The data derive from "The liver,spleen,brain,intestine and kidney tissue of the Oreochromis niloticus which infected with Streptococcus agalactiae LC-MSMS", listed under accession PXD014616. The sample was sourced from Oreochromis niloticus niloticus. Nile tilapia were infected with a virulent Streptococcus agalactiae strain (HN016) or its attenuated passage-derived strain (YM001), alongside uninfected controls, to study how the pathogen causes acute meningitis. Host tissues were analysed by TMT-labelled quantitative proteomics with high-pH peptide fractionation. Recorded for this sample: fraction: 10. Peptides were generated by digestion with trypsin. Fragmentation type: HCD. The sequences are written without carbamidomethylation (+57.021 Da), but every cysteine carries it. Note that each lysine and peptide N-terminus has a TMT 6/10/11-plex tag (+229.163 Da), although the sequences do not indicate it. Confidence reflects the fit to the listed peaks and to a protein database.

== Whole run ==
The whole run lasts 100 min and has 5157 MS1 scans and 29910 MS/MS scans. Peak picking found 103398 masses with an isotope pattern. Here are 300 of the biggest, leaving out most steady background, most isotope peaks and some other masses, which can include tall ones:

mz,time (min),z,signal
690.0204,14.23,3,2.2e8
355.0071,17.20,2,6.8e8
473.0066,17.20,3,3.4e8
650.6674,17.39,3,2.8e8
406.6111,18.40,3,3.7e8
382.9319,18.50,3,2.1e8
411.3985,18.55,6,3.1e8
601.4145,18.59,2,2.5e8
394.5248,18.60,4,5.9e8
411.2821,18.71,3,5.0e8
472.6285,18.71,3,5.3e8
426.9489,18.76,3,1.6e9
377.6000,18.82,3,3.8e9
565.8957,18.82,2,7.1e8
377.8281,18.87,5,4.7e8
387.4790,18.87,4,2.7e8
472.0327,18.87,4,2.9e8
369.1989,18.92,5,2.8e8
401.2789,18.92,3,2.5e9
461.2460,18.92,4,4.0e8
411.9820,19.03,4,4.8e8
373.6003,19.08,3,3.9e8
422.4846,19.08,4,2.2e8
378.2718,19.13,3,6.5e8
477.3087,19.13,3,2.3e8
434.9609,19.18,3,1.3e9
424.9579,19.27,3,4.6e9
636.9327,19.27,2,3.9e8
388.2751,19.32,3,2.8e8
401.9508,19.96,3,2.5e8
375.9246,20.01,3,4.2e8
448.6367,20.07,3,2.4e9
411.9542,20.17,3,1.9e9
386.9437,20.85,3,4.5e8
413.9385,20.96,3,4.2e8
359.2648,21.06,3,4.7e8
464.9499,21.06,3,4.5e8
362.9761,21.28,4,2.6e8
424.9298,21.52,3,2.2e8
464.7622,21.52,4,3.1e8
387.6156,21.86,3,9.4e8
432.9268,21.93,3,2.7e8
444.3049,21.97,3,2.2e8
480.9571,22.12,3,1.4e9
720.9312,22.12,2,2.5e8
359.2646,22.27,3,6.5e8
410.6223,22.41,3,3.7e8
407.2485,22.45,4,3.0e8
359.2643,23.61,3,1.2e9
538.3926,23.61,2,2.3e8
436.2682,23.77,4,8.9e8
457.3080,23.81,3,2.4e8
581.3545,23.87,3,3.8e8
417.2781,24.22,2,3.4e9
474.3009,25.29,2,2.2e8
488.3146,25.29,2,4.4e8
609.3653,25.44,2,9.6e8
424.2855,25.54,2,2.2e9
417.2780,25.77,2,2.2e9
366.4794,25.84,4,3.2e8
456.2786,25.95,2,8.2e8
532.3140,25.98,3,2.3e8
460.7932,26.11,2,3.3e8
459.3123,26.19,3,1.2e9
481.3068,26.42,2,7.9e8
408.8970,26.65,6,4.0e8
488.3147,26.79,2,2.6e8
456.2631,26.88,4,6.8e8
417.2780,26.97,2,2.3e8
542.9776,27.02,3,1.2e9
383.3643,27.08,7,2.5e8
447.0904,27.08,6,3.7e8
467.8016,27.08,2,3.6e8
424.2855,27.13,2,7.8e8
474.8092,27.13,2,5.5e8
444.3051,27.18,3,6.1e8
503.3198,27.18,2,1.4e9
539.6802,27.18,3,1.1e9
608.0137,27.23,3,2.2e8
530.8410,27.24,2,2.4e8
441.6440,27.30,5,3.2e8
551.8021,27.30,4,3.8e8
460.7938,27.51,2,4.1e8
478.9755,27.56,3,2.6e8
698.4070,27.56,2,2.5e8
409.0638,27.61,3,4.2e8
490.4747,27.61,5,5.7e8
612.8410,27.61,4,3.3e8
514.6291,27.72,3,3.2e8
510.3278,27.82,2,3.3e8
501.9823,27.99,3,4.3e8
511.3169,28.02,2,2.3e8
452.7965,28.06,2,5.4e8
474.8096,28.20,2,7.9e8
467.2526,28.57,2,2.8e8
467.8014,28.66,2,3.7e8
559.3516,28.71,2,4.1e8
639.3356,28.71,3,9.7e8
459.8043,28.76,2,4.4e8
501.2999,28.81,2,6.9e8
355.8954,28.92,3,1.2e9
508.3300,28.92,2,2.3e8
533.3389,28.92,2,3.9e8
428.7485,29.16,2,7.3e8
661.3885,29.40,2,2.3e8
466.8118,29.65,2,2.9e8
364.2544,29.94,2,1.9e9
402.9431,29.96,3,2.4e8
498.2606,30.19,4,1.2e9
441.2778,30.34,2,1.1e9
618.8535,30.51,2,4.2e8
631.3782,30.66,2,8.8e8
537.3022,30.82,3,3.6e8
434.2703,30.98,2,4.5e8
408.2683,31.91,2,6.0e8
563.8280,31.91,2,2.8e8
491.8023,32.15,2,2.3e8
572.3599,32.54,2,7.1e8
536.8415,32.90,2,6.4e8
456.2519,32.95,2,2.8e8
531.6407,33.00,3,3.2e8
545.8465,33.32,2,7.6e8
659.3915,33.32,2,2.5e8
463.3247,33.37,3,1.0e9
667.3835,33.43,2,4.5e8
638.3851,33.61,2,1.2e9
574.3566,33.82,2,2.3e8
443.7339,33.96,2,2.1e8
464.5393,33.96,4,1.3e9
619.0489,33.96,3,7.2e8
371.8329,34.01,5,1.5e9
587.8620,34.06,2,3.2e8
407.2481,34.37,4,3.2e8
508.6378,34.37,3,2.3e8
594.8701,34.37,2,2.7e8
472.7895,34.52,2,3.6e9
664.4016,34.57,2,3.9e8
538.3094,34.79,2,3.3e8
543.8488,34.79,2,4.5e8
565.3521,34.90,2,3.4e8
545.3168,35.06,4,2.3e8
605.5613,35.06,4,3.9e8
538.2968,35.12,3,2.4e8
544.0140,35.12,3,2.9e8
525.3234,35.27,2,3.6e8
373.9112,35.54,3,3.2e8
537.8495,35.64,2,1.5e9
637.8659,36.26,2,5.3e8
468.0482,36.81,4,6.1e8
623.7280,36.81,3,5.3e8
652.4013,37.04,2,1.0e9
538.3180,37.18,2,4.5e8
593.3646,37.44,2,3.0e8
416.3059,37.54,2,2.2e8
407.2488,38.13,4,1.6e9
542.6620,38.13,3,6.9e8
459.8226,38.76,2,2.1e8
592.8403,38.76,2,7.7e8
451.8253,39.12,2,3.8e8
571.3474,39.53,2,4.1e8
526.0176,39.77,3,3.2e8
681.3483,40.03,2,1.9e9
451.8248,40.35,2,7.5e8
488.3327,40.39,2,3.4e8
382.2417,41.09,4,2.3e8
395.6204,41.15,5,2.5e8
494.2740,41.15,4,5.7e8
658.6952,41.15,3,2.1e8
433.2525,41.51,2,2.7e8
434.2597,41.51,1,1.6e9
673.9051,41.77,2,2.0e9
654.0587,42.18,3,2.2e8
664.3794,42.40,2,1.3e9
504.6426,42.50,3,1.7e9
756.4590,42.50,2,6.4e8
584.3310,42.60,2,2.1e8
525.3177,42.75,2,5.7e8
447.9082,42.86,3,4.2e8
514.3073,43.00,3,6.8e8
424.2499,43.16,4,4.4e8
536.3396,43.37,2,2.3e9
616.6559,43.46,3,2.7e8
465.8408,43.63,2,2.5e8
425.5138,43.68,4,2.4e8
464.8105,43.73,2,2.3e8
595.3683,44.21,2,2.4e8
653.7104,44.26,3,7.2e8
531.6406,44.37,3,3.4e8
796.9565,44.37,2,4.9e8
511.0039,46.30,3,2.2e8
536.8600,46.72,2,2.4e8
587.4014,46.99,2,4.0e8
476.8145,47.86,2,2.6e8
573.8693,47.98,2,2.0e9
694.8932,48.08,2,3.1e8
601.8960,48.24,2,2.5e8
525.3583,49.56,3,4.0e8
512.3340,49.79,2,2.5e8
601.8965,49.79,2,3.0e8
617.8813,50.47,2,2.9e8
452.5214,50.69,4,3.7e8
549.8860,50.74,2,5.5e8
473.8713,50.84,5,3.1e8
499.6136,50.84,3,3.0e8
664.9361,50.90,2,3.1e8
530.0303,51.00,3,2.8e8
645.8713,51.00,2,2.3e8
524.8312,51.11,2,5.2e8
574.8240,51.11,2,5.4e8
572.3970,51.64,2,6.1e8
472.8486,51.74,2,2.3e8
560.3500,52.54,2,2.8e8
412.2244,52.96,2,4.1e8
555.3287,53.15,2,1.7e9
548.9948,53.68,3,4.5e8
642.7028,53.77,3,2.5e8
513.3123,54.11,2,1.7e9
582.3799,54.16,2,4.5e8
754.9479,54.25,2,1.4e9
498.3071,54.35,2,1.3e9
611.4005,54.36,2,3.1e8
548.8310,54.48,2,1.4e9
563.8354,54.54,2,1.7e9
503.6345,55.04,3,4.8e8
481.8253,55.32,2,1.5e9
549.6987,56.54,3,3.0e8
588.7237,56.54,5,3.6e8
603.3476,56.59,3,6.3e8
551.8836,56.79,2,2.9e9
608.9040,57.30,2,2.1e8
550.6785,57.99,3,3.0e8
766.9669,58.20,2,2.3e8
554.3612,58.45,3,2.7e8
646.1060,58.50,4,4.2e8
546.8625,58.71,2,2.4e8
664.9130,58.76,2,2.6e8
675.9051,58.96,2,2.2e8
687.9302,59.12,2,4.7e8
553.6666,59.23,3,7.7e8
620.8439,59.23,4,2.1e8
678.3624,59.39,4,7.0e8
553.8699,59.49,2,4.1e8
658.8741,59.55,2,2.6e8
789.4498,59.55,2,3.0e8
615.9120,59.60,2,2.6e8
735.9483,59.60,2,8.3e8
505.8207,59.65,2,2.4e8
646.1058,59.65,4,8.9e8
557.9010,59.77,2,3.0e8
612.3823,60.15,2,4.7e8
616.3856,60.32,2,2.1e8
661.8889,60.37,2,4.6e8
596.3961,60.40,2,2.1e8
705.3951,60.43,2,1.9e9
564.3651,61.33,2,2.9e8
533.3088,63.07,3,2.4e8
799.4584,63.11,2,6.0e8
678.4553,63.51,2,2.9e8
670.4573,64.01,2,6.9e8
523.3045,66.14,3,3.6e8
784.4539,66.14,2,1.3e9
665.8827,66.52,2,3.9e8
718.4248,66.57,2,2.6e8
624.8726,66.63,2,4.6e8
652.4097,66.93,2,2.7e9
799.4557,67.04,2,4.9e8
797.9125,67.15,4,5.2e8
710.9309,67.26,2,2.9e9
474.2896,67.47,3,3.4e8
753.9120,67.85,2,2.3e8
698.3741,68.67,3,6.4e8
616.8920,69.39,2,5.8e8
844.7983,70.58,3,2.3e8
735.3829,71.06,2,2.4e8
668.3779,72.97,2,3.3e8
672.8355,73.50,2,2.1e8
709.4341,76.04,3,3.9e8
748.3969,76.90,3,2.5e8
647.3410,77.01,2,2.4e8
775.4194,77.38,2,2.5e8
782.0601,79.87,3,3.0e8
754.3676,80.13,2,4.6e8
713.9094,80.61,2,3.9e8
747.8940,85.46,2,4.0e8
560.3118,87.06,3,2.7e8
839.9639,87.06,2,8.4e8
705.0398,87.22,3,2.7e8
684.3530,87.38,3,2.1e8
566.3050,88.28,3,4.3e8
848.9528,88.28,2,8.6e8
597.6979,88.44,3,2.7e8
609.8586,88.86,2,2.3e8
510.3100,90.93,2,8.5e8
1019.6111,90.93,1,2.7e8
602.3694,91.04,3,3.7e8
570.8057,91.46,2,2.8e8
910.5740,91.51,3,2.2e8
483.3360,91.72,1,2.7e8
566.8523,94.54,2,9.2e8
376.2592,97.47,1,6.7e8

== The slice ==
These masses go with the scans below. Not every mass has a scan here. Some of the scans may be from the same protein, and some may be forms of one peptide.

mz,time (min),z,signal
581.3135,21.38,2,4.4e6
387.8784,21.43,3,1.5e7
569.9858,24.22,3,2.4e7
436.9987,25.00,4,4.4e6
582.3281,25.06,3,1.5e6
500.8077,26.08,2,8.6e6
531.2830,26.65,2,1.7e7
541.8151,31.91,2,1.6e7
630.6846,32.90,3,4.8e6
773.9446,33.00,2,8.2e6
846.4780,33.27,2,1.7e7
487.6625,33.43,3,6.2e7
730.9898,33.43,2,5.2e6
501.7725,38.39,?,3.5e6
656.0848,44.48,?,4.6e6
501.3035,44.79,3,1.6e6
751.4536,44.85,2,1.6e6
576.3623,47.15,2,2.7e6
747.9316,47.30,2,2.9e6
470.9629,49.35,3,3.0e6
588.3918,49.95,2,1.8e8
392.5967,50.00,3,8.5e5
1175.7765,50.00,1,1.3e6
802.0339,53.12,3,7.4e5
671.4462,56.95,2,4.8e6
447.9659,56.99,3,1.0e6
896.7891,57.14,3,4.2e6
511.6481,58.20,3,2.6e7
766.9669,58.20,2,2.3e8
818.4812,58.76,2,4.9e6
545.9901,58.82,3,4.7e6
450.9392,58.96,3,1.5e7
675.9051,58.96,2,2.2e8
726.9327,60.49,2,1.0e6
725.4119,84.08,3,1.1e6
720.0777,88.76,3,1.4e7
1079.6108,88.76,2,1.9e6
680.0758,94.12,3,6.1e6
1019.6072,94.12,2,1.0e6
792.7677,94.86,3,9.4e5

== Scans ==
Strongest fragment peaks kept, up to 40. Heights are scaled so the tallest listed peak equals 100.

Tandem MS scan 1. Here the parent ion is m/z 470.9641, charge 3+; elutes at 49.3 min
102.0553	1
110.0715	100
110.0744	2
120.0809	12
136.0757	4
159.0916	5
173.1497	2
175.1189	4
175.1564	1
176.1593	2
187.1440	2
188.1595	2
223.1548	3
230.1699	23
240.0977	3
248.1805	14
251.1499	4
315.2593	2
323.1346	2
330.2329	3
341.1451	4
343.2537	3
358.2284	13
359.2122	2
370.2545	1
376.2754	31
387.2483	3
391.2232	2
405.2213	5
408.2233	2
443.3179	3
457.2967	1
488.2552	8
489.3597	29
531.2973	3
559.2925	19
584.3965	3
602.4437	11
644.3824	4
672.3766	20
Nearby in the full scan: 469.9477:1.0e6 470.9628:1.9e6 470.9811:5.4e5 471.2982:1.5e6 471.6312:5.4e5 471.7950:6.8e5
Peak annotations:
376.2754	y1 +K
489.3597	y2 +I
602.4437	y3 +L
370.2545	y4 2+ +H
359.2122	b1 +E
488.2552	b2 +E
559.2925	b3 +A
672.3766	b4 +L
405.2213	b5 2+ +H
531.2973	a3
644.3824	a4
223.1548	int(LH-CO)
251.1499	int(LH)
102.0553	imm(E)
110.0715	imm(H)
230.1699	tag ion
First choice: EEALHLIK
Chance of being right: 0.99
Protein: Reticulocalbin 2 (RCN2, A0A669B5L9)

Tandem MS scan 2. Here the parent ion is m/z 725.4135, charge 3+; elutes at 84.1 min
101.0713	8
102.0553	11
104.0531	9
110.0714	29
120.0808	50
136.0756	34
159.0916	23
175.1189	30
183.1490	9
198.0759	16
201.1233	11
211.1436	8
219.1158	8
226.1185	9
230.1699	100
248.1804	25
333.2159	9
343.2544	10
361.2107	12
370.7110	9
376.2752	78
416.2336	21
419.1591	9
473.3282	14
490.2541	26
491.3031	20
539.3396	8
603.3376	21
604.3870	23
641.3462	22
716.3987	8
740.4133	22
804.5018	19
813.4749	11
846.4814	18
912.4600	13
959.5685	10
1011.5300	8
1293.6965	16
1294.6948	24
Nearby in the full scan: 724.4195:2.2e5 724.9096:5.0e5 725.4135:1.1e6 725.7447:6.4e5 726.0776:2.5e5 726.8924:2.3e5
Peak annotations:
376.2752	y1 +K
491.3031	y2 +D
604.3870	y3 +L
804.5018	y5 +SL
416.2336	b2 +AD
641.3462	b4 +PQ
740.4133	b5 +V
912.4600	b7 +N[Deamidated]G
1011.5300	b8 +V
419.1591	int(N[Deamidated]GVM[Oxidation])
101.0713	imm(Q)
104.0531	imm(M)
230.1699	tag ion
First choice: ADPQVN[Deamidated]GVM[Oxidation]VLSLLDK
Chance of being right: 0.95
Protein: Caveolae associated protein 1b (CAVIN1, A0A669CGB3)

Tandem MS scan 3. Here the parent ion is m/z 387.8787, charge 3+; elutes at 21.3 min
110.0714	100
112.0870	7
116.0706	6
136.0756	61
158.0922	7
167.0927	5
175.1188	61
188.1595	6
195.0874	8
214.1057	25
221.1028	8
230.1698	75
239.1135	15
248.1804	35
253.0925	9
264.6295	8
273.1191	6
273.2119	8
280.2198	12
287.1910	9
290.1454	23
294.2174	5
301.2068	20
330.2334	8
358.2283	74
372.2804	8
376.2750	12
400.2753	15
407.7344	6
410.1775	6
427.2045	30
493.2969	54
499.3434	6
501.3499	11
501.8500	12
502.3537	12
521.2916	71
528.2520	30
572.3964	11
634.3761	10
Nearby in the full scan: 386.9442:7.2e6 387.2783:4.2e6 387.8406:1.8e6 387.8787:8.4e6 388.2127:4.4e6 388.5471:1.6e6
Peak annotations:
175.1188	y1 +R
290.1454	y2 +D
427.2045	y3 +H
214.1057	y3 2+
528.2520	y4 +T
264.6295	y4 2+
301.2068	b1 +A
358.2283	b2 +G
521.2916	b3 +Y
634.3761	b4 +L
158.0922	y1-NH3
273.1191	y2-NH3
410.1775	y3-NH3
273.2119	a1
330.2334	a2
493.2969	a3
221.1028	int(TH-H2O)
239.1135	int(TH)
253.0925	int(HD)
110.0714	imm(H)
112.0870	imm(R-NH3)
136.0756	imm(Y)
230.1698	tag ion
First choice: AGYLTHDR
Chance of being right: 0.99
Protein: Radixin (LOC100697050, A0A669C890)

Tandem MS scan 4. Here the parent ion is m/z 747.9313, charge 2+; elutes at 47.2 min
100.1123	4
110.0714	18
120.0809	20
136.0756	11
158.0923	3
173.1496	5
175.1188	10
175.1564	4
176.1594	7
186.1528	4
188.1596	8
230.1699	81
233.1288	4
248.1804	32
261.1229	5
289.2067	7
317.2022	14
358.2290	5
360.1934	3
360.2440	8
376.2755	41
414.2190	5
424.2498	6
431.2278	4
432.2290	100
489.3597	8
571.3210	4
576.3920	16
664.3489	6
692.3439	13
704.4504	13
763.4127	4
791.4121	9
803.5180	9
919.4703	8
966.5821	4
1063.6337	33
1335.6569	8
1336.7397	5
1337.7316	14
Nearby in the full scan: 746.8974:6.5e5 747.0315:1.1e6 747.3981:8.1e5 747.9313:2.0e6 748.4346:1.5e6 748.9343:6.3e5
Peak annotations:
376.2755	y1 +K
489.3597	y2 +L
576.3920	y3 +S
704.4504	y4 +Q
803.5180	y5 +V
966.5821	y6 +Y
1063.6337	y7 +P
317.2022	b1 +S
432.2290	b2 +D
692.3439	b4 +PY
791.4121	b5 +V
919.4703	b6 +Q
414.2190	b2-H2O
289.2067	a1
664.3489	a4
233.1288	int(PY-CO)
261.1229	int(PY)
360.1934	int(PYV)
136.0756	imm(Y)
230.1699	tag ion
First choice: SDPYVQSLK
Chance of being right: 0.99
Protein: Heat shock protein 4b (HSPA4, A0A669EYP9)

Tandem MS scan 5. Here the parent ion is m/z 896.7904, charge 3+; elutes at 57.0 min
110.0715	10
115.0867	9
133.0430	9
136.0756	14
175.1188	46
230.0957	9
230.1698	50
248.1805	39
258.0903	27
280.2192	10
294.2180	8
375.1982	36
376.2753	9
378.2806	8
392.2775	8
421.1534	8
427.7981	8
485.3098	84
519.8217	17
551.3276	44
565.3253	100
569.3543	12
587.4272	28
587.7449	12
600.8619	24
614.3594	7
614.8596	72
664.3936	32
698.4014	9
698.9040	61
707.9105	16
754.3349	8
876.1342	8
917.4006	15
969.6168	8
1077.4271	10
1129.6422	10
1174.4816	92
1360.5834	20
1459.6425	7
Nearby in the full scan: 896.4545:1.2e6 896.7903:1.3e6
Peak annotations:
175.1188	y1 +R
375.1982	y3 +AE
754.3349	y6 +YTD
917.4006	y7 +Y
1077.4271	y8 +C
1174.4816	y9 +P
587.7449	y9 2+
1360.5834	y11 +SV
1459.6425	y12 +V
587.4272	b1 +K
294.2180	b1 2+
392.2775	b3 2+ +PV
427.7981	b4 2+ +A
969.6168	b5 +D
485.3098	b5 2+
1129.6422	b6 +C
565.3253	b6 2+
614.8596	b7 2+ +V
664.3936	b8 2+ +V
707.9105	b9 2+ +S
698.9040	b9-H2O 2+
230.0957	int(PC-CO)
258.0903	int(PC)
421.1534	int(PCY)
133.0430	imm(C(cam))
136.0756	imm(Y)
230.1698	tag ion
First choice: KPVADCVVSVPCYYTDAER selected as M+1
Chance of being right: 0.99
Protein: Heat shock protein 4b (HSPA4, A0A669EYP9)

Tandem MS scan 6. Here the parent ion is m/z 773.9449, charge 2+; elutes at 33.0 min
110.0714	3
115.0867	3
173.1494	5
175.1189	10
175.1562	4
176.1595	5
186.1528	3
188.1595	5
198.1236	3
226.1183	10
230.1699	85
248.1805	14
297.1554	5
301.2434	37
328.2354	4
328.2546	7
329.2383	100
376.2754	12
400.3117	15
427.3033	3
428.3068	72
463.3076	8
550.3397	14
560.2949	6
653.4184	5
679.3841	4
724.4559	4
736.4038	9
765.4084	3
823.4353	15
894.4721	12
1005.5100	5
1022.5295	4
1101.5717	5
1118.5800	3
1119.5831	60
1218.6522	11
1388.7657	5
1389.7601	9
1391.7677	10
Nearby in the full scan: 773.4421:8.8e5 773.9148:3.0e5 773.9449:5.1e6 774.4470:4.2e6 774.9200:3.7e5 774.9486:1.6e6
Peak annotations:
376.2754	y1 +K
463.3076	y2 +S
550.3397	y3 +S
679.3841	y4 +E
736.4038	y5 +G
823.4353	y6 +S
894.4721	y7 +A
1022.5295	y8 +Q
1119.5831	y9 +P
560.2949	y9 2+
1218.6522	y10 +V
329.2383	b1 +V
428.3068	b2 +V
653.4184	b4 +PQ
724.4559	b5 +A
1005.5100	y8-NH3
1101.5717	y9-H2O
301.2434	a1
400.3117	a2
198.1236	int(PQ-CO)
226.1183	int(PQ)
297.1554	int(PQA)
230.1699	tag ion
First choice: VVPQASGESSK
Chance of being right: 0.99
Protein: Heat shock protein 4b (HSPA4, A0A669EYP9)

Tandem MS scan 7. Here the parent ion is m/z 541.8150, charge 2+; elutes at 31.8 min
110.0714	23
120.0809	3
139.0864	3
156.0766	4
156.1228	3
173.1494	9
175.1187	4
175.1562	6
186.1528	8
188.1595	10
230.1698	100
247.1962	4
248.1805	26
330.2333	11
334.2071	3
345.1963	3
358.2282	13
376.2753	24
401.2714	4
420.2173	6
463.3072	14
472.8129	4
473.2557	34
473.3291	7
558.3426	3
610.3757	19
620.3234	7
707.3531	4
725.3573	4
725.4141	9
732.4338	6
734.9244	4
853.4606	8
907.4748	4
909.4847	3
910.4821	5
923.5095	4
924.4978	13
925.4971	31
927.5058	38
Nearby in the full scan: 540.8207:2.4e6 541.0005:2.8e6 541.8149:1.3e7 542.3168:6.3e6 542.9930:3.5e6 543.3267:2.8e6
Peak annotations: none made
First choice: unassigned

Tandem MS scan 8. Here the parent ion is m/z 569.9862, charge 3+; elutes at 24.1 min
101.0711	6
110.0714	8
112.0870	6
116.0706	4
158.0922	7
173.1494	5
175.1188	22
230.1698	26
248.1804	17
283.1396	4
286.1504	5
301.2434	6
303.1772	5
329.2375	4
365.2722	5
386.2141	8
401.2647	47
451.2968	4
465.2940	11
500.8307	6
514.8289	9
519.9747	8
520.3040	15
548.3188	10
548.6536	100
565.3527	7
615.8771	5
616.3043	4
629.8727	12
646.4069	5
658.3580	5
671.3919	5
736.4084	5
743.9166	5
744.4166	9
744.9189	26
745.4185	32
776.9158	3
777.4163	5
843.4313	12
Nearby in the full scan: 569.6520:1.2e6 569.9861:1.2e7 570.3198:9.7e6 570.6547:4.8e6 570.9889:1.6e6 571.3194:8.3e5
Peak annotations:
175.1188	y1 +R
303.1772	y2 +Q
329.2375	b1 +V
401.2647	b3 2+ +KD
465.2940	b4 2+ +Q
514.8289	b5 2+ +V
565.3527	b6 2+ +T
629.8727	b7 2+ +E
158.0922	y1-NH3
286.1504	y2-NH3
386.2141	y3-CH4SO
616.3043	y5-CH4SO
843.4313	y7-CH4SO
301.2434	a1
548.6536	p-CH4SO 3+
101.0711	imm(Q)
112.0870	imm(R-NH3)
230.1698	tag ion
First choice: VKDQVTEM[Oxidation]QR
Chance of being right: 0.75

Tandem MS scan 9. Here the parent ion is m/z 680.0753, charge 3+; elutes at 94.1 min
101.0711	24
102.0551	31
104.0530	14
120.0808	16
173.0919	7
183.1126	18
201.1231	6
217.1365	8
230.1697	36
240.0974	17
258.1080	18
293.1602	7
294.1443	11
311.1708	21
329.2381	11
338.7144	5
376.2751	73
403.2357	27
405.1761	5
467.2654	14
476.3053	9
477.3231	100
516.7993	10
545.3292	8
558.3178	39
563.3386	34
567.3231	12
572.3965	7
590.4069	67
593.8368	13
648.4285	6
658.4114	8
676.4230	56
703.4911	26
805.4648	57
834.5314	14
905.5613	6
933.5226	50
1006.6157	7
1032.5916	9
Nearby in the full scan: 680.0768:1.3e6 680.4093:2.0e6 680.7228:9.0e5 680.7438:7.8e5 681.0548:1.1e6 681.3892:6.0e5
Peak annotations:
376.2751	y1 +K
477.3231	y2 +T
590.4069	y3 +L
703.4911	y4 +L
834.5314	y5 +M
905.5613	y6 +A
1006.6157	y7 +T
329.2381	b1 +V
476.3053	b2 +F
563.3386	b3 +S
676.4230	b4 +I
805.4648	b5 +E
933.5226	b6 +Q
1032.5916	b7 +V
572.3965	y3-H2O
545.3292	b3-H2O
658.4114	b4-H2O
648.4285	a4
173.0919	int(TA)
183.1126	int(SI-H2O)
201.1231	int(SI)
240.0974	int(EQ-H2O)
258.1080	int(EQ)
101.0711	imm(Q)
102.0551	imm(E)
104.0530	imm(M)
120.0808	imm(F)
230.1697	tag ion
First choice: VFSIEQVTAMLLTK
Chance of being right: 0.99
Protein: Heat shock protein 4b (HSPA4, A0A669EYP9)

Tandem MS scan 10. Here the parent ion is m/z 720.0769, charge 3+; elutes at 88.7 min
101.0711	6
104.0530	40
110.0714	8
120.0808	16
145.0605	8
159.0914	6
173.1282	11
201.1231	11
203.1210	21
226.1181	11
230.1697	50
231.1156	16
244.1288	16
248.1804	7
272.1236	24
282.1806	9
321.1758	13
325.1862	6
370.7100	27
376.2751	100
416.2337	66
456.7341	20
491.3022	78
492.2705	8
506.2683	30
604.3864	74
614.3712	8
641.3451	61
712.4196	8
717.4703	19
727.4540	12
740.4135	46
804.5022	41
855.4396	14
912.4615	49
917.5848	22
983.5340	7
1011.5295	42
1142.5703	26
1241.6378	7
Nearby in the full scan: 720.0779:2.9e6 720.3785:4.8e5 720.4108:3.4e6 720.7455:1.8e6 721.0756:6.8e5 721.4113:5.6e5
Against scan 2, this peptide measures about 16.01 Da lighter. Recurring here: that scan's b4, b5, b7, b8, y1, y2, y3 and y5.
Peak annotations:
376.2751	y1 +K
491.3022	y2 +D
604.3864	y3 +L
717.4703	y4 +L
804.5022	y5 +S
917.5848	y6 +L
416.2337	b2 +AD
641.3451	b4 +PQ
740.4135	b5 +V
855.4396	b6 +N[Deamidated]
912.4615	b7 +G
1011.5295	b8 +V
1142.5703	b9 +M
1241.6378	b10 +V
712.4196	a5
983.5340	a8
173.1282	int(LS-CO)
201.1231	int(LS)
203.1210	int(VM-CO)
226.1181	int(PQ)
231.1156	int(VM)
272.1236	int(VN[Deamidated]G)
325.1862	int(PQV)
101.0711	imm(Q)
104.0530	imm(M)
230.1697	tag ion
First choice: ADPQVN[Deamidated]GVMVLSLLDK
Chance of being right: 0.99
Protein: Caveolae associated protein 1b (CAVIN1, A0A669CGB3)

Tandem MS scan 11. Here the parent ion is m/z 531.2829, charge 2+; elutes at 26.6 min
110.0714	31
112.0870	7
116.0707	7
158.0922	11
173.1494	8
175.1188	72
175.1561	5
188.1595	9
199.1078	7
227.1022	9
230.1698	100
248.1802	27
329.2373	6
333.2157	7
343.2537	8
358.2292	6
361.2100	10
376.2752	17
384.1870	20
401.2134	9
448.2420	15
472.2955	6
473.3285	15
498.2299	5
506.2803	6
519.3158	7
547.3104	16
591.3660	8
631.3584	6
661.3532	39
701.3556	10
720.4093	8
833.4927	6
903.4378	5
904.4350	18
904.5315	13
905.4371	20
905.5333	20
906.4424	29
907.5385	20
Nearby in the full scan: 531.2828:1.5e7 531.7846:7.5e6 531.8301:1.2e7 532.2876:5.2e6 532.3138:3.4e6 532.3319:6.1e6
Peak annotations:
175.1188	y1 +R
401.2134	y3 +PE
701.3556	y6 +SVN
361.2100	b1 +M
448.2420	b2 +S
547.3104	b3 +V
661.3532	b4 +N
158.0922	y1-NH3
384.1870	y3-NH3
498.2299	y4-NH3
333.2157	a1
519.3158	a3
112.0870	imm(R-NH3)
230.1698	tag ion
First choice: MSVNPER
Chance of being right: 0.99
Protein: Caveolae associated protein 1b (CAVIN1, A0A669CGB3)

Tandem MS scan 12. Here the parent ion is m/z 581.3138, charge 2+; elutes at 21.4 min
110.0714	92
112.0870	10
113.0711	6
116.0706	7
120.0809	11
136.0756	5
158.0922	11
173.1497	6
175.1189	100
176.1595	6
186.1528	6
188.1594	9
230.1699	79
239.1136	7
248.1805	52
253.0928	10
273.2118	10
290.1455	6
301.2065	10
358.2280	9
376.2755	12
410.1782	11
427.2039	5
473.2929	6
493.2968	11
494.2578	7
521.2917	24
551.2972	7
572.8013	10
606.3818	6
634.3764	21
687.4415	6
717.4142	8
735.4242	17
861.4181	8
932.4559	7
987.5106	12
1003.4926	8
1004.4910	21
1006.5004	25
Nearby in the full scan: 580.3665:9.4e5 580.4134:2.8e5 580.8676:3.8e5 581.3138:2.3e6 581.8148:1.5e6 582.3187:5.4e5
The same neutral mass as scan 3, in a different charge state and at about the same time. Recurring here: scan 3's b1, b2, b3, b4, y1, y2 and y3.
Peak annotations:
175.1189	y1 +R
290.1455	y2 +D
427.2039	y3 +H
861.4181	y7
301.2065	b1 +A
358.2280	b2 +G
521.2917	b3 +Y
634.3764	b4 +L
735.4242	b5 +T
987.5106	b7 +HD
494.2578	b7 2+
158.0922	y1-NH3
410.1782	y3-NH3
717.4142	b5-H2O
273.2118	a1
493.2968	a3
606.3818	a4
572.8013	p-NH3 2+
239.1136	int(TH)
253.0928	int(HD)
110.0714	imm(H)
112.0870	imm(R-NH3)
136.0756	imm(Y)
230.1699	tag ion
First choice: AGYLTHDR
Chance of being right: 0.99
Protein: Radixin (LOC100697050, A0A669C890)

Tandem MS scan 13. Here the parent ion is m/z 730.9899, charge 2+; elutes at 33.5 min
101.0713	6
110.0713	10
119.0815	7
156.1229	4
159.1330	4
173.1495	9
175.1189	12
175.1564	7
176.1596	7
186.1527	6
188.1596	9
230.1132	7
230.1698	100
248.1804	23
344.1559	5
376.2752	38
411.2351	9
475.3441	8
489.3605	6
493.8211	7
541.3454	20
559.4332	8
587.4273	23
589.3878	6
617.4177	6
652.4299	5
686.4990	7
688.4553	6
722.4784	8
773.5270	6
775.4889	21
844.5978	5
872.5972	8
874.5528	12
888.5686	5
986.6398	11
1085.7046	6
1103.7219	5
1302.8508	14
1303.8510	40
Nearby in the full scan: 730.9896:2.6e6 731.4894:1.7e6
Peak annotations:
376.2752	y1 +K
475.3441	y2 +V
589.3878	y3 +N
688.4553	y4 +V
775.4889	y5 +S
874.5528	y6 +V
587.4273	b1 +K
686.4990	b2 +V
773.5270	b3 +S
872.5972	b4 +V
986.6398	b5 +N
493.8211	b5 2+
1085.7046	b6 +V
559.4332	a1
844.5978	a4
722.4784	p-NH3 2+
230.1698	tag ion
First choice: KVSVNVK
Chance of being right: 0.99
Protein: Caveolae associated protein 1b (CAVIN1, A0A669CGB3)

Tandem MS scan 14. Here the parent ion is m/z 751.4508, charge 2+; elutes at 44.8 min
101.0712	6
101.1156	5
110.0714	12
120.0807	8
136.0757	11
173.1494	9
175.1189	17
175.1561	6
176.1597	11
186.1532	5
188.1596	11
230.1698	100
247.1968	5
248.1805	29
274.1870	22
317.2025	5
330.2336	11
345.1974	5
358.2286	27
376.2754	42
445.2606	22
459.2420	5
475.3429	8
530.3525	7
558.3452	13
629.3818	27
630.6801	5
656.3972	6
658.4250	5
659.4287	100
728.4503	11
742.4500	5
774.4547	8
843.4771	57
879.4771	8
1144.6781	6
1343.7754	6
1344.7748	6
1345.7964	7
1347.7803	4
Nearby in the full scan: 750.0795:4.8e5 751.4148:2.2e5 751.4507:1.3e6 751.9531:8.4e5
Peak annotations:
376.2754	y1 +K
475.3429	y2 +V
659.4287	y4 +PS
774.4547	y5 +D
1144.6781	y9
358.2286	b1 +Q
445.2606	b2 +S
558.3452	b3 +L
629.3818	b4 +A
728.4503	b5 +V
843.4771	b6 +D
330.2336	a1
530.3525	a3
742.4500	p-H2O 2+
101.0712	imm(Q)
230.1698	tag ion
First choice: QSLAVDPSVK
Chance of being right: 0.99
Protein: Heat shock protein 4b (HSPA4, A0A669EYP9)

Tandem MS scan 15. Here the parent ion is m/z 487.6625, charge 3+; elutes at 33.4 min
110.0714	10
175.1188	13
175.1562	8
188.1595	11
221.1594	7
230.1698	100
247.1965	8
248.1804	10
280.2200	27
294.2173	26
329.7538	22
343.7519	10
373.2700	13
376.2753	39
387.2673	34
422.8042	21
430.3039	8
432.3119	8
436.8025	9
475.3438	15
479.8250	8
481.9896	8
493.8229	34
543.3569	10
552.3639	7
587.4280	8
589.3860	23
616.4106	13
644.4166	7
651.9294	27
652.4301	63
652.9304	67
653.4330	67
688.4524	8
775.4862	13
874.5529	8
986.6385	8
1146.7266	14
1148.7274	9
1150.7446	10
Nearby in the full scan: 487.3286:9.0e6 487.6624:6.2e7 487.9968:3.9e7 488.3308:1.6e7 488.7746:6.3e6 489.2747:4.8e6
Same neutral mass as scan 13, in a different charge state and at about the same time. Shared peaks include that scan's b5, b5 2+, y1, y2, y3, y4, y5 and y6.
Peak annotations:
376.2753	y1 +K
475.3438	y2 +V
589.3860	y3 +N
688.4524	y4 +V
775.4862	y5 +S
874.5529	y6 +V
587.4280	b1 +K
294.2173	b1 2+
343.7519	b2 2+ +V
387.2673	b3 2+ +S
436.8025	b4 2+ +V
986.6385	b5 +N
493.8229	b5 2+
543.3569	b6 2+ +V
481.9896	p-NH3 3+
230.1698	tag ion
First choice: KVSVNVK
Chance of being right: 0.99
Protein: Caveolae associated protein 1b (CAVIN1, A0A669CGB3)

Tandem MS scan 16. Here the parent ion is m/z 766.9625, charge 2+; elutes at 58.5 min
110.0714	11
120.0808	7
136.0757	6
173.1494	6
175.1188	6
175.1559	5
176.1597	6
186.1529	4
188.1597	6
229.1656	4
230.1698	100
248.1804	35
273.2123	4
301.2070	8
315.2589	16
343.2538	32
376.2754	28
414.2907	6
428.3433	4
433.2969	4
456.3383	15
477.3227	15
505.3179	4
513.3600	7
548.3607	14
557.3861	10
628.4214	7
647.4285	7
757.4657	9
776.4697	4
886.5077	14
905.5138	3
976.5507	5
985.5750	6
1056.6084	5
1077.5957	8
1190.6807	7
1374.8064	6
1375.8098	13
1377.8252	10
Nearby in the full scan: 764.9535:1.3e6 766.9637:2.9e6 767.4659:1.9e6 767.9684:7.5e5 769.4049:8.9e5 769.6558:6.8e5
Peak annotations:
376.2754	y1 +K
477.3227	y2 +T
548.3607	y3 +A
647.4285	y4 +V
776.4697	y5 +E
905.5138	y6 +E
976.5507	y7 +A
1077.5957	y8 +T
1190.6807	y9 +L
343.2538	b1 +L
456.3383	b2 +L
557.3861	b3 +T
628.4214	b4 +A
757.4657	b5 +E
886.5077	b6 +E
985.5750	b7 +V
1056.6084	b8 +A
315.2589	a1
428.3433	a2
230.1698	tag ion
First choice: LLTAEEVATK
Chance of being right: 0.90
Protein: Tropomyosin 1 (TPM1, A0A669DK15)

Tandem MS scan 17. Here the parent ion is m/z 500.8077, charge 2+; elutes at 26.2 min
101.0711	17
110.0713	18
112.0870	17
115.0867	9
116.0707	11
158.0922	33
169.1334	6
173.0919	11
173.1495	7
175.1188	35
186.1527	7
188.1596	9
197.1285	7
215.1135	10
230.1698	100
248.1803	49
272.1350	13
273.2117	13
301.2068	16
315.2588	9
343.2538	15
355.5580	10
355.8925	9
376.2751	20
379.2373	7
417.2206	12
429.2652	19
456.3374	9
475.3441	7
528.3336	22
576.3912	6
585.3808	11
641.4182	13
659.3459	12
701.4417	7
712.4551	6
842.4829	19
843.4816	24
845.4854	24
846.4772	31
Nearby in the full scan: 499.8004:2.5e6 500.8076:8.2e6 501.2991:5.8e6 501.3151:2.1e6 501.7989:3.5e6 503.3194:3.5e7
Peak annotations:
175.1188	y1 +R
301.2068	b1 +A
429.2652	b2 +Q
528.3336	b3 +V
641.4182	b4 +L
712.4551	b5 +A
158.0922	y1-NH3
215.1135	y2-NH3
272.1350	y3-NH3
273.2117	a1
101.0711	imm(Q)
112.0870	imm(R-NH3)
230.1698	tag ion
First choice: AQVLAGGR
Chance of being right: 0.99
Protein: Succinate--CoA ligase [ADP-forming] subunit beta, mitochondrial (SUCLA2, A0A669CY14)

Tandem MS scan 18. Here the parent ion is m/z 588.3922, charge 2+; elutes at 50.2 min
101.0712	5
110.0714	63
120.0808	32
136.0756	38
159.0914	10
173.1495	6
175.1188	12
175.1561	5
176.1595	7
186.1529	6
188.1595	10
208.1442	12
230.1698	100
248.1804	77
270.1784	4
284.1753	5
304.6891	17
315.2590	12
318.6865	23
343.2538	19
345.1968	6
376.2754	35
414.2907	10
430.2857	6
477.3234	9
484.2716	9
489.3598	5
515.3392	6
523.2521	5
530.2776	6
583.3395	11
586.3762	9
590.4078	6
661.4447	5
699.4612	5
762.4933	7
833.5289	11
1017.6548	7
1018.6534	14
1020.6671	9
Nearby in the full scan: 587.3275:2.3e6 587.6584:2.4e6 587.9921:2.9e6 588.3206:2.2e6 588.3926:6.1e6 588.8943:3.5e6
Peak annotations:
376.2754	y1 +K
477.3234	y2 +T
590.4078	y3 +L
661.4447	y4 +A
762.4933	y5 +T
833.5289	y6 +A
343.2538	b1 +L
414.2907	b2 +A
515.3392	b3 +T
586.3762	b4 +A
699.4612	b5 +L
315.2590	a1
230.1698	tag ion
First choice: LATALTK
Chance of being right: 0.99
Protein: Tropomyosin 1 (TPM1, A0A669DK15)

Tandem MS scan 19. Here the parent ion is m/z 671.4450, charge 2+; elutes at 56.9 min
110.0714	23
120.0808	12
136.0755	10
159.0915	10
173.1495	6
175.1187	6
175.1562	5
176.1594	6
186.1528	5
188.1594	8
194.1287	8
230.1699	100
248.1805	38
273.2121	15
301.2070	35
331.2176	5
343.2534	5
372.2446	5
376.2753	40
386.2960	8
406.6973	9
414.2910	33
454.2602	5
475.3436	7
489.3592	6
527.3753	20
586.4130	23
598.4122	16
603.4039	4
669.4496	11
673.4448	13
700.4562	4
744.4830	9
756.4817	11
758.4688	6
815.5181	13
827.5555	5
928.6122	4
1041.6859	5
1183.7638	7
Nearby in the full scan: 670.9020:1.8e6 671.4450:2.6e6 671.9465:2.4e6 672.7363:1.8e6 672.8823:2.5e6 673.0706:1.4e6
Peak annotations:
376.2753	y1 +K
489.3592	y2 +L
586.4130	y3 +P
673.4448	y4 +S
744.4830	y5 +A
815.5181	y6 +A
1041.6859	y8 +LI
301.2070	b1 +A
414.2910	b2 +L
527.3753	b3 +I
598.4122	b4 +A
669.4496	b5 +A
756.4817	b6 +S
273.2121	a1
386.2960	a2
230.1699	tag ion
First choice: ALIAASPLK
Chance of being right: 0.99
Protein: Succinate--CoA ligase [ADP-forming] subunit beta, mitochondrial (SUCLA2, A0A669CY14)

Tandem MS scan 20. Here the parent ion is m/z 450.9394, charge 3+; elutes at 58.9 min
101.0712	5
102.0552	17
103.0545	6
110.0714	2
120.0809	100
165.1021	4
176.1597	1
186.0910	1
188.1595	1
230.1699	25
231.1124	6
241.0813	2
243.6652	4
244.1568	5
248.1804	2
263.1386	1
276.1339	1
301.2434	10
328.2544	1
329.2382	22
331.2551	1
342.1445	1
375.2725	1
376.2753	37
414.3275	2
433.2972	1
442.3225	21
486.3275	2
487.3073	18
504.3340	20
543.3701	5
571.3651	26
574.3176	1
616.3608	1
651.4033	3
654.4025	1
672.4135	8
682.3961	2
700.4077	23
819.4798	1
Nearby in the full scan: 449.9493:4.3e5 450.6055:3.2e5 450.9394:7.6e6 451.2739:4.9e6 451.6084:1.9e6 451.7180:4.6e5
Peak annotations:
376.2753	y1 +K
504.3340	y2 +Q
651.4033	y3 +F
329.2382	b1 +V
442.3225	b2 +L
571.3651	b3 +E
700.4077	b4 +E
487.3073	y2-NH3
244.1568	y2-NH3 2+
682.3961	b4-H2O
301.2434	a1
414.3275	a2
543.3701	a3
672.4135	a4
276.1339	int(FQ)
101.0712	imm(Q)
102.0552	imm(E)
120.0809	imm(F)
230.1699	tag ion
First choice: VLEEFQK
Chance of being right: 0.99
Protein: Tropomyosin 1 (TPM1, A0A669DK15)

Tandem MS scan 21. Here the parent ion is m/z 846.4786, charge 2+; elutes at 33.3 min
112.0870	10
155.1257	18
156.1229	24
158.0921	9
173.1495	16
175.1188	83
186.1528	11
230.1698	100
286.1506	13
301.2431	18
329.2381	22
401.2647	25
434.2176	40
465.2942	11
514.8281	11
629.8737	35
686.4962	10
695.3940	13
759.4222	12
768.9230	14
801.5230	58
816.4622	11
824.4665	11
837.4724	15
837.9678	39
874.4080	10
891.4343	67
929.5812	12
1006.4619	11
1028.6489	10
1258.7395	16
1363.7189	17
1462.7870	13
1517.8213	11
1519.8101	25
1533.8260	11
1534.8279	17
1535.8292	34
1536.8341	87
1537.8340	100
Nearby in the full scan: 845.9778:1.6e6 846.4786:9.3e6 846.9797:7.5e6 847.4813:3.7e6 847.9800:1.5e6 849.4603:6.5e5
Peak annotations:
175.1188	y1 +R
434.2176	y3 +MQ
891.4343	y7
1006.4619	y8 +D
1363.7189	y9 +K
329.2381	b1 +V
686.4962	b2 +K
801.5230	b3 +D
929.5812	b4 +Q
1028.6489	b5 +V
514.8281	b5 2+
1258.7395	b7 +TE
629.8737	b7 2+
695.3940	b8 2+ +M
759.4222	b9 2+ +Q
158.0921	y1-NH3
286.1506	y2-NH3
874.4080	y7-NH3
301.2431	a1
837.4724	p-H2O 2+
837.9678	p-NH3 2+
112.0870	imm(R-NH3)
230.1698	tag ion
First choice: VKDQVTEMQR
Chance of being right: 0.75

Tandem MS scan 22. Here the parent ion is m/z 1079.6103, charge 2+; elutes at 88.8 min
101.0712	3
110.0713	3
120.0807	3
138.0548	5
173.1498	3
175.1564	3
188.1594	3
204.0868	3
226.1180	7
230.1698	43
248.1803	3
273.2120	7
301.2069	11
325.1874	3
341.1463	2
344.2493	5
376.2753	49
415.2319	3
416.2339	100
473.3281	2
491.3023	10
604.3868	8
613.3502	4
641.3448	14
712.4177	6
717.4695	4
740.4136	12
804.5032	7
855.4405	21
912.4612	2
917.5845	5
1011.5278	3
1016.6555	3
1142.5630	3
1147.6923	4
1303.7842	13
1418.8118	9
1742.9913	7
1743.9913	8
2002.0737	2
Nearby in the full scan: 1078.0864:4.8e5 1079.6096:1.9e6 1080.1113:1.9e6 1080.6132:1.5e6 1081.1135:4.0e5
The same neutral mass as scan 10, in a different charge state and at about the same time. Shared peaks include scan 10's b8, b9, y1, y2, y3, y4, y5 and y6.
Peak annotations:
376.2753	y1 +K
491.3023	y2 +D
604.3868	y3 +L
717.4695	y4 +L
804.5032	y5 +S
917.5845	y6 +L
1016.6555	y7 +V
1147.6923	y8 +M
1303.7842	y10 +GV
1418.8118	y11 +N[Deamidated]
1742.9913	y14 +PQV
301.2069	b1 +A
416.2339	b2 +D
641.3448	b4 +PQ
740.4136	b5 +V
855.4405	b6 +N[Deamidated]
912.4612	b7 +G
1011.5278	b8 +V
1142.5630	b9 +M
273.2120	a1
613.3502	a4
712.4177	a5
226.1180	int(PQ)
325.1874	int(PQV)
341.1463	int(DPQ)
101.0712	imm(Q)
230.1698	tag ion
1743.9913	y14 M+1
First choice: ADPQVN[Deamidated]GVMVLSLLDK
Chance of being right: 0.99
Protein: Caveolae associated protein 1b (CAVIN1, A0A669CGB3)

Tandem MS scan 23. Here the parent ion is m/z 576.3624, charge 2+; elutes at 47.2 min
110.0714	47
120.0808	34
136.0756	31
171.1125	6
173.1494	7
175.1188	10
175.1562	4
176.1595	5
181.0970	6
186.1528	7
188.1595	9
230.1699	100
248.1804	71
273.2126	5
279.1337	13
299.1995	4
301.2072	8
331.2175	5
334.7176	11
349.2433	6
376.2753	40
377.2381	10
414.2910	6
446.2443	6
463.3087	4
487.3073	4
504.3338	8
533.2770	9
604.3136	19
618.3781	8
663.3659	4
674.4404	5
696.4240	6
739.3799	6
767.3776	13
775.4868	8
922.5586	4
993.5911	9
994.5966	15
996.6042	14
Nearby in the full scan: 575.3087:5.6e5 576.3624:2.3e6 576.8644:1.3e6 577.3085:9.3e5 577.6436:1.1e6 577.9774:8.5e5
Peak annotations:
376.2753	y1 +K
674.4404	y5
775.4868	y6 +T
377.2381	b1 +F
663.3659	b5
349.2433	a1
120.0808	imm(F)
230.1699	tag ion
First choice: FTGAGLK
Chance of being right: 0.60
Protein: A kinase (PRKA) anchor protein 12b (akap12b, A0A669BH84), if the peptide is right

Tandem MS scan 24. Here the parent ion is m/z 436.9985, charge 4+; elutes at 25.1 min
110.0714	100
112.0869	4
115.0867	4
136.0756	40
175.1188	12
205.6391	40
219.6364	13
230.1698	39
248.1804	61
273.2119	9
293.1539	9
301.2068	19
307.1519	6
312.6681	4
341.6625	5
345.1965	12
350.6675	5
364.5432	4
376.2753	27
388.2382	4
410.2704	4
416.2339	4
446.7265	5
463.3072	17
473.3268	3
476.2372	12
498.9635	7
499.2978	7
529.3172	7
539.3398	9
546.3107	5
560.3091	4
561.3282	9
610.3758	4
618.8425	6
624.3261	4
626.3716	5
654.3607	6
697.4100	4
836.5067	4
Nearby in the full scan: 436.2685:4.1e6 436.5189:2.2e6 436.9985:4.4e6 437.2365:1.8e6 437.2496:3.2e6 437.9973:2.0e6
Peak annotations:
376.2753	y1 +K
463.3072	y2 +S
626.3716	y3 +Y
836.5067	y5 +PL
561.3282	y7 2+ +ER
618.8425	y8 2+ +D
654.3607	y9 2+ +A
301.2068	b1 +A
219.6364	b2 2+ +H
624.3261	b4 +AD
312.6681	b4 2+
560.3091	b8 2+
446.7265	b6-NH3 2+
273.2119	a1
410.2704	a2
110.0714	imm(H)
112.0869	imm(R-NH3)
136.0756	imm(Y)
230.1698	tag ion
First choice: AHADERPLYSK
Chance of being right: 0.99
Protein: Ig-like domain-containing protein (LOC100712379, A0A669EYV7)

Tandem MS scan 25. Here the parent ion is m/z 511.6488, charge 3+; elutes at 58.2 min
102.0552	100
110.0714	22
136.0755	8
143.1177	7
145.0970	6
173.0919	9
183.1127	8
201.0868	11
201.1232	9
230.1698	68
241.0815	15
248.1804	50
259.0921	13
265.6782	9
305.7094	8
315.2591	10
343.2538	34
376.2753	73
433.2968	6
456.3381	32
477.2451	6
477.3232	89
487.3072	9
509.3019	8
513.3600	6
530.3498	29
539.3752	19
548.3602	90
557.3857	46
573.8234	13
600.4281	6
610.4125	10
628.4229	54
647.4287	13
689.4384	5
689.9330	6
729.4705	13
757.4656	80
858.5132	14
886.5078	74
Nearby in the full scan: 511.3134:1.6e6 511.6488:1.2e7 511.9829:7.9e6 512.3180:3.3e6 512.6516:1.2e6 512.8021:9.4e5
The same neutral mass as scan 16, at another charge and at about the same time. Shared peaks include scan 16's b3, b4, b5, b6, y1, y2, y3 and y4.
Peak annotations:
376.2753	y1 +K
477.3232	y2 +T
548.3602	y3 +A
647.4287	y4 +V
343.2538	b1 +L
456.3381	b2 +L
557.3857	b3 +T
628.4229	b4 +A
757.4656	b5 +E
886.5078	b6 +E
530.3498	y3-H2O
265.6782	y3-H2O 2+
539.3752	b3-H2O
610.4125	b4-H2O
315.2591	a1
600.4281	a4
729.4705	a5
858.5132	a6
145.0970	int(TA-CO)
173.0919	int(TA)
201.0868	int(AE)
241.0815	int(EE-H2O)
259.0921	int(EE)
102.0552	imm(E)
230.1698	tag ion
First choice: LLTAEEVATK
Chance of being right: 0.99
Protein: Tropomyosin 1 (TPM1, A0A669DK15)

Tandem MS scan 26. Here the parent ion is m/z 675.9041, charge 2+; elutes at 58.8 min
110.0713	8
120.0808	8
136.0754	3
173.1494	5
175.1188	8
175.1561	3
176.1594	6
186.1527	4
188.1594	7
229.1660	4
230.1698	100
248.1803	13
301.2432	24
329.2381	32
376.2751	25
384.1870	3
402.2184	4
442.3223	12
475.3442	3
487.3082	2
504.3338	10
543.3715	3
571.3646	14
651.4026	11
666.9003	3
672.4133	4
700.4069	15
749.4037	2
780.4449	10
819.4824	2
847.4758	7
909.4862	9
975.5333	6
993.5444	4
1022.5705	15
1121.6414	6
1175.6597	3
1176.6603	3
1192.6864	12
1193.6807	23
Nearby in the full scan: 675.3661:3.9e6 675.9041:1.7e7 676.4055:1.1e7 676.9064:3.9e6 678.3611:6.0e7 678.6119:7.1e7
Same neutral mass as scan 20, in a different charge state and at about the same time. Recurring here: scan 20's b1, b2, b3, b4, y1, y2 and y3.
Peak annotations:
376.2751	y1 +K
504.3338	y2 +Q
651.4026	y3 +F
780.4449	y4 +E
909.4862	y5 +E
1022.5705	y6 +L
329.2381	b1 +V
442.3223	b2 +L
571.3646	b3 +E
700.4069	b4 +E
847.4758	b5 +F
975.5333	b6 +Q
487.3082	y2-NH3
301.2432	a1
543.3715	a3
672.4133	a4
819.4824	a5
666.9003	p-H2O 2+
120.0808	imm(F)
230.1698	tag ion
First choice: VLEEFQK
Chance of being right: 0.99
Protein: Tropomyosin 1 (TPM1, A0A669DK15)

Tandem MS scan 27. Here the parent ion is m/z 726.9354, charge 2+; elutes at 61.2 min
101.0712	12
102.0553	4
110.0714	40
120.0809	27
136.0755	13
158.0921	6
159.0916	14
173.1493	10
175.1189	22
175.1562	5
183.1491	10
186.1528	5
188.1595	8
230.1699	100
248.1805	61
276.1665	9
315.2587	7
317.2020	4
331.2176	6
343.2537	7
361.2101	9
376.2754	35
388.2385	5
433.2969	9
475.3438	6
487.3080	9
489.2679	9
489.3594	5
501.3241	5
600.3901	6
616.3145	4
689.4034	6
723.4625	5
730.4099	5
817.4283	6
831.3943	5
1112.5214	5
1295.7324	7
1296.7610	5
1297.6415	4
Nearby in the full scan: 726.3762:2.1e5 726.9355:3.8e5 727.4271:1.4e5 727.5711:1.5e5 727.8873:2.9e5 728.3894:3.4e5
Peak annotations:
376.2754	y1 +K
475.3438	y2 +V
723.4625	y4 +TF
361.2101	b1 +M
489.2679	b2 +Q
730.4099	b4 +LQ
101.0712	imm(Q)
120.0809	imm(F)
230.1699	tag ion
First choice: MQLQTFVK
Chance of being right: 0.99
Protein: Arf-GAP with coiled-coil, ANK repeat and PH domain-containing protein (ACAP2, A0A669DKH3)

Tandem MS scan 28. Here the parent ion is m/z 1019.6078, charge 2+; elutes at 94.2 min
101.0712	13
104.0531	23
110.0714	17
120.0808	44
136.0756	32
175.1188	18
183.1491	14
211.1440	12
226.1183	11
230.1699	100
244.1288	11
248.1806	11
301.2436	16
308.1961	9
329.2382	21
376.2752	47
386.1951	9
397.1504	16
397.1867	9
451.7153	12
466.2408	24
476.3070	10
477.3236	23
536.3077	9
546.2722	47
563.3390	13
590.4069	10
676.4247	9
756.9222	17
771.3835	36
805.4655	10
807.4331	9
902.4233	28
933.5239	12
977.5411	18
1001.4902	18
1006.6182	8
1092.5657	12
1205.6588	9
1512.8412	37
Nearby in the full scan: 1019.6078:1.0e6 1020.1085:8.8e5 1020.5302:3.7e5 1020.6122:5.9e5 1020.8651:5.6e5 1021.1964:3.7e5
The same neutral mass as scan 9, at another charge and at about the same time. Recurring here: that scan's b3, b4, b5, b6, y1, y2, y3 and y7.
Peak annotations:
376.2752	y1 +K
477.3236	y2 +T
590.4069	y3 +L
1006.6182	y7
329.2382	b1 +V
476.3070	b2 +F
563.3390	b3 +S
676.4247	b4 +I
805.4655	b5 +E
933.5239	b6 +Q
301.2436	a1
101.0712	imm(Q)
104.0531	imm(M)
120.0808	imm(F)
230.1699	tag ion
First choice: VFSIEQVTAMLLTK
Chance of being right: 0.99
Protein: Heat shock protein 4b (HSPA4, A0A669EYP9)

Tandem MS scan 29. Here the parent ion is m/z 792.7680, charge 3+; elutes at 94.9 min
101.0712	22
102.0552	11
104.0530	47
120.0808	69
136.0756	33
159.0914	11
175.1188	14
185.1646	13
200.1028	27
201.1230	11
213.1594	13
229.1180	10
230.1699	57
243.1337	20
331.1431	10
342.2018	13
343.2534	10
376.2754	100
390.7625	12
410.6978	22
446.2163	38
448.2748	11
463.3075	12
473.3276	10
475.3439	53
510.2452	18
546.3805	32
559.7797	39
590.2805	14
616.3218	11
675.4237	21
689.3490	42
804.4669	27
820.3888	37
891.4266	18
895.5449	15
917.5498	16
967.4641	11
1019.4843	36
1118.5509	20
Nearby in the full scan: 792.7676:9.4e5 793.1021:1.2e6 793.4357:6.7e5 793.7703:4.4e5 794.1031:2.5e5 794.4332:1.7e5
Peak annotations:
376.2754	y1 +K
475.3439	y2 +V
546.3805	y3 +A
675.4237	y4 +E
804.4669	y5 +E
917.5498	y6 +I
590.2805	b3 +CAE
689.3490	b4 +V
820.3888	b5 +M
891.4266	b6 +A
1019.4843	b7 +Q
1118.5509	b8 +V
185.1646	int(VI-CO)
200.1028	int(AQ)
201.1230	int(EV-CO)
213.1594	int(VI)
229.1180	int(EV)
243.1337	int(IE)
331.1431	int(MAQ)
342.2018	int(VIE)
101.0712	imm(Q)
102.0552	imm(E)
104.0530	imm(M)
230.1699	tag ion
First choice: CAEVMAQVIEVIEEAVK
Chance of being right: 0.99
Protein: A kinase (PRKA) anchor protein 12b (akap12b, A0A669BH84)

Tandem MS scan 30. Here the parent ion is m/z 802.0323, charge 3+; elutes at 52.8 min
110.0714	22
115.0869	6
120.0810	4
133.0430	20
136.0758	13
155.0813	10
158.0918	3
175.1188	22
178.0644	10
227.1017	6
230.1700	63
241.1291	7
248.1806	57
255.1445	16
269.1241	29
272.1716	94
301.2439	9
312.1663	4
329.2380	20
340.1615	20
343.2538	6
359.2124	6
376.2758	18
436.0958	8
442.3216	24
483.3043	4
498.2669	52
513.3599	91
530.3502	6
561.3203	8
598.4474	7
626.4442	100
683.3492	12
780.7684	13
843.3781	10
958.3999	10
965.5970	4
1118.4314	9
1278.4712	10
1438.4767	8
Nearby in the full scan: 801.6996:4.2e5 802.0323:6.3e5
Peak annotations:
175.1188	y1 +R
272.1716	y2 +P
498.2669	y4 +PE
683.3492	y6 +GQ
843.3781	y7 +C
958.3999	y8 +D
1118.4314	y9 +C
1278.4712	y10 +C
329.2380	b1 +V
442.3216	b2 +L
513.3599	b3 +A
626.4442	b4 +I
965.5970	b8
158.0918	y1-NH3
255.1445	y2-NH3
301.2439	a1
598.4474	a4
155.0813	int(PG)
227.1017	int(PE)
269.1241	int(PGN)
340.1615	int(PGNA)
436.0958	int(CCD)
133.0430	imm(C(cam))
230.1700	tag ion
First choice: VLAIPGNACCCDCGQPEPR selected as M+1
Chance of being right: 0.99
Protein: Arf-GAP with coiled-coil, ANK repeat and PH domain-containing protein (ACAP2, A0A669DKH3)

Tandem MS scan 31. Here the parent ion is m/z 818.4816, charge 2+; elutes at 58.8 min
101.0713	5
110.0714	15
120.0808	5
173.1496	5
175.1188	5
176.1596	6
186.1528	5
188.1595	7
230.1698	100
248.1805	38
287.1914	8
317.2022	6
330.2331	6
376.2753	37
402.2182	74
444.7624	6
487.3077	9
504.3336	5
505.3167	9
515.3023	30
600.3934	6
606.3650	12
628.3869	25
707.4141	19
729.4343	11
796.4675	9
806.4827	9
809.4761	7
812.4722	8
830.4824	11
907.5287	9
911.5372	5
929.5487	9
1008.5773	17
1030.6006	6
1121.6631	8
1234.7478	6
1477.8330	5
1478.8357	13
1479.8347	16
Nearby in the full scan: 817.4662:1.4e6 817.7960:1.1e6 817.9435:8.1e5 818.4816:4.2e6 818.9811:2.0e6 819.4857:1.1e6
Peak annotations:
376.2753	y1 +K
505.3167	y2 +E
606.3650	y3 +T
707.4141	y4 +T
806.4827	y5 +V
907.5287	y6 +T
1008.5773	y7 +T
1121.6631	y8 +I
1234.7478	y9 +I
287.1914	b1 +G
402.2182	b2 +D
515.3023	b3 +I
628.3869	b4 +I
729.4343	b5 +T
830.4824	b6 +T
929.5487	b7 +V
1030.6006	b8 +T
812.4722	b6-H2O
911.5372	b7-H2O
487.3077	a3
600.3934	a4
809.4761	p-H2O 2+
230.1698	tag ion
First choice: GDIITTVTTEK
Chance of being right: 0.99
Protein: Erythrocyte membrane protein band 4.1 like 3 (EPB41L3, A0A669CMA7)

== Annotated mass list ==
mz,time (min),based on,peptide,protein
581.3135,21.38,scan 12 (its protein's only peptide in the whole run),AGYLTHDR,Radixin (A0A669C890) (rests on one peptide)
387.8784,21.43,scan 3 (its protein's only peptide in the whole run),AGYLTHDR,Radixin (A0A669C890) (rests on one peptide)
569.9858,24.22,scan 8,VKDQVTEM[Oxidation]QR (uncertain),-
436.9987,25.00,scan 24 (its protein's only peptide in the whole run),AHADERPLYSK,Ig-like domain-containing protein (A0A669EYV7) (rests on one peptide)
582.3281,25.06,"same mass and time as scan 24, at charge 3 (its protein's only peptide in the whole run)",AHADERPLYSK,Ig-like domain-containing protein (A0A669EYV7) (rests on one peptide)
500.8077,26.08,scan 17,AQVLAGGR,SUCLA2
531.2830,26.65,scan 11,MSVNPER,CAVIN1
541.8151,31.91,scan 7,unlabelled,-
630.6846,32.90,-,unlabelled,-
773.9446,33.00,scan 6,VVPQASGESSK,HSPA4
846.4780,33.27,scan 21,VKDQVTEMQR (uncertain),-
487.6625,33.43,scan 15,KVSVNVK,CAVIN1
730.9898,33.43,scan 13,KVSVNVK,CAVIN1
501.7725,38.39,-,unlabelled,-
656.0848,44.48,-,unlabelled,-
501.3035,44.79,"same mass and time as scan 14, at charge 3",QSLAVDPSVK,HSPA4
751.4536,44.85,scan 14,QSLAVDPSVK,HSPA4
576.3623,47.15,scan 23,FTGAGLK (uncertain),"akap12b, if the peptide is right"
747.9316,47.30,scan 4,SDPYVQSLK,HSPA4
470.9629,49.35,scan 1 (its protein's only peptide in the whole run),EEALHLIK,RCN2 (rests on one peptide)
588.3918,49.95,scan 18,LATALTK,TPM1
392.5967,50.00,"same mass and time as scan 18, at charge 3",LATALTK,TPM1
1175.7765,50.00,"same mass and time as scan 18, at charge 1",LATALTK,TPM1
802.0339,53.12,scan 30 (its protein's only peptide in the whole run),VLAIPGNACCCDCGQPEPR selected as M+1,ACAP2 (rests on one peptide)
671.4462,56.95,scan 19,ALIAASPLK,SUCLA2
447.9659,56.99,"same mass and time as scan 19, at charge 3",ALIAASPLK,SUCLA2
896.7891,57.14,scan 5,KPVADCVVSVPCYYTDAER selected as M+1,HSPA4
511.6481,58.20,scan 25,LLTAEEVATK,TPM1
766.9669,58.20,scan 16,LLTAEEVATK,TPM1
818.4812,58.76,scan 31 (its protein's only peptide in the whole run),GDIITTVTTEK,EPB41L3 (rests on one peptide)
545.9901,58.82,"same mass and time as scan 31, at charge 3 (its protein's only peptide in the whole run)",GDIITTVTTEK,EPB41L3 (rests on one peptide)
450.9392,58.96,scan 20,VLEEFQK,TPM1
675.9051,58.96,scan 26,VLEEFQK,TPM1
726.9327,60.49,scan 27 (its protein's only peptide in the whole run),MQLQTFVK,ACAP2 (rests on one peptide)
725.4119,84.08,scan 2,ADPQVN[Deamidated]GVM[Oxidation]VLSLLDK,CAVIN1
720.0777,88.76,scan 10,ADPQVN[Deamidated]GVMVLSLLDK,CAVIN1
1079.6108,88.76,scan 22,ADPQVN[Deamidated]GVMVLSLLDK,CAVIN1
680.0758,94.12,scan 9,VFSIEQVTAMLLTK,HSPA4
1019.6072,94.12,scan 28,VFSIEQVTAMLLTK,HSPA4
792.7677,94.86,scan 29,CAEVMAQVIEVIEEAVK,akap12b

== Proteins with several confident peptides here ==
- Scans 2, 10, 11, 13, 15 and 22: 3 peptides of Caveolae associated protein 1b (CAVIN1, A0A669CGB3). These scans cover residues 65-80, 136-142 and 347-353 of its 469 residues.
- Scans 4, 5, 6, 9, 14 and 28: 5 peptides of Heat shock protein 4b (HSPA4, A0A669EYP9). These scans cover residues 115-123, 150-163, 174-192, 506-516 and 791-800 of its 877 residues.
- Scans 16, 18, 20, 25 and 26: 3 peptides of Tropomyosin 1 (TPM1, A0A669DK15). These scans cover residues 69-75, 80-89 and 157-163 of its 335 residues.
- Scans 17 and 19: 2 peptides of Succinate--CoA ligase [ADP-forming] subunit beta, mitochondrial (SUCLA2, A0A669CY14). These scans cover residues 102-109 and 421-429 of its 466 residues.
- Scans 27 and 30: 2 peptides of Arf-GAP with coiled-coil, ANK repeat and PH domain-containing protein (ACAP2, A0A669DKH3). These scans cover residues 107-114 and 430-448 of its 852 residues.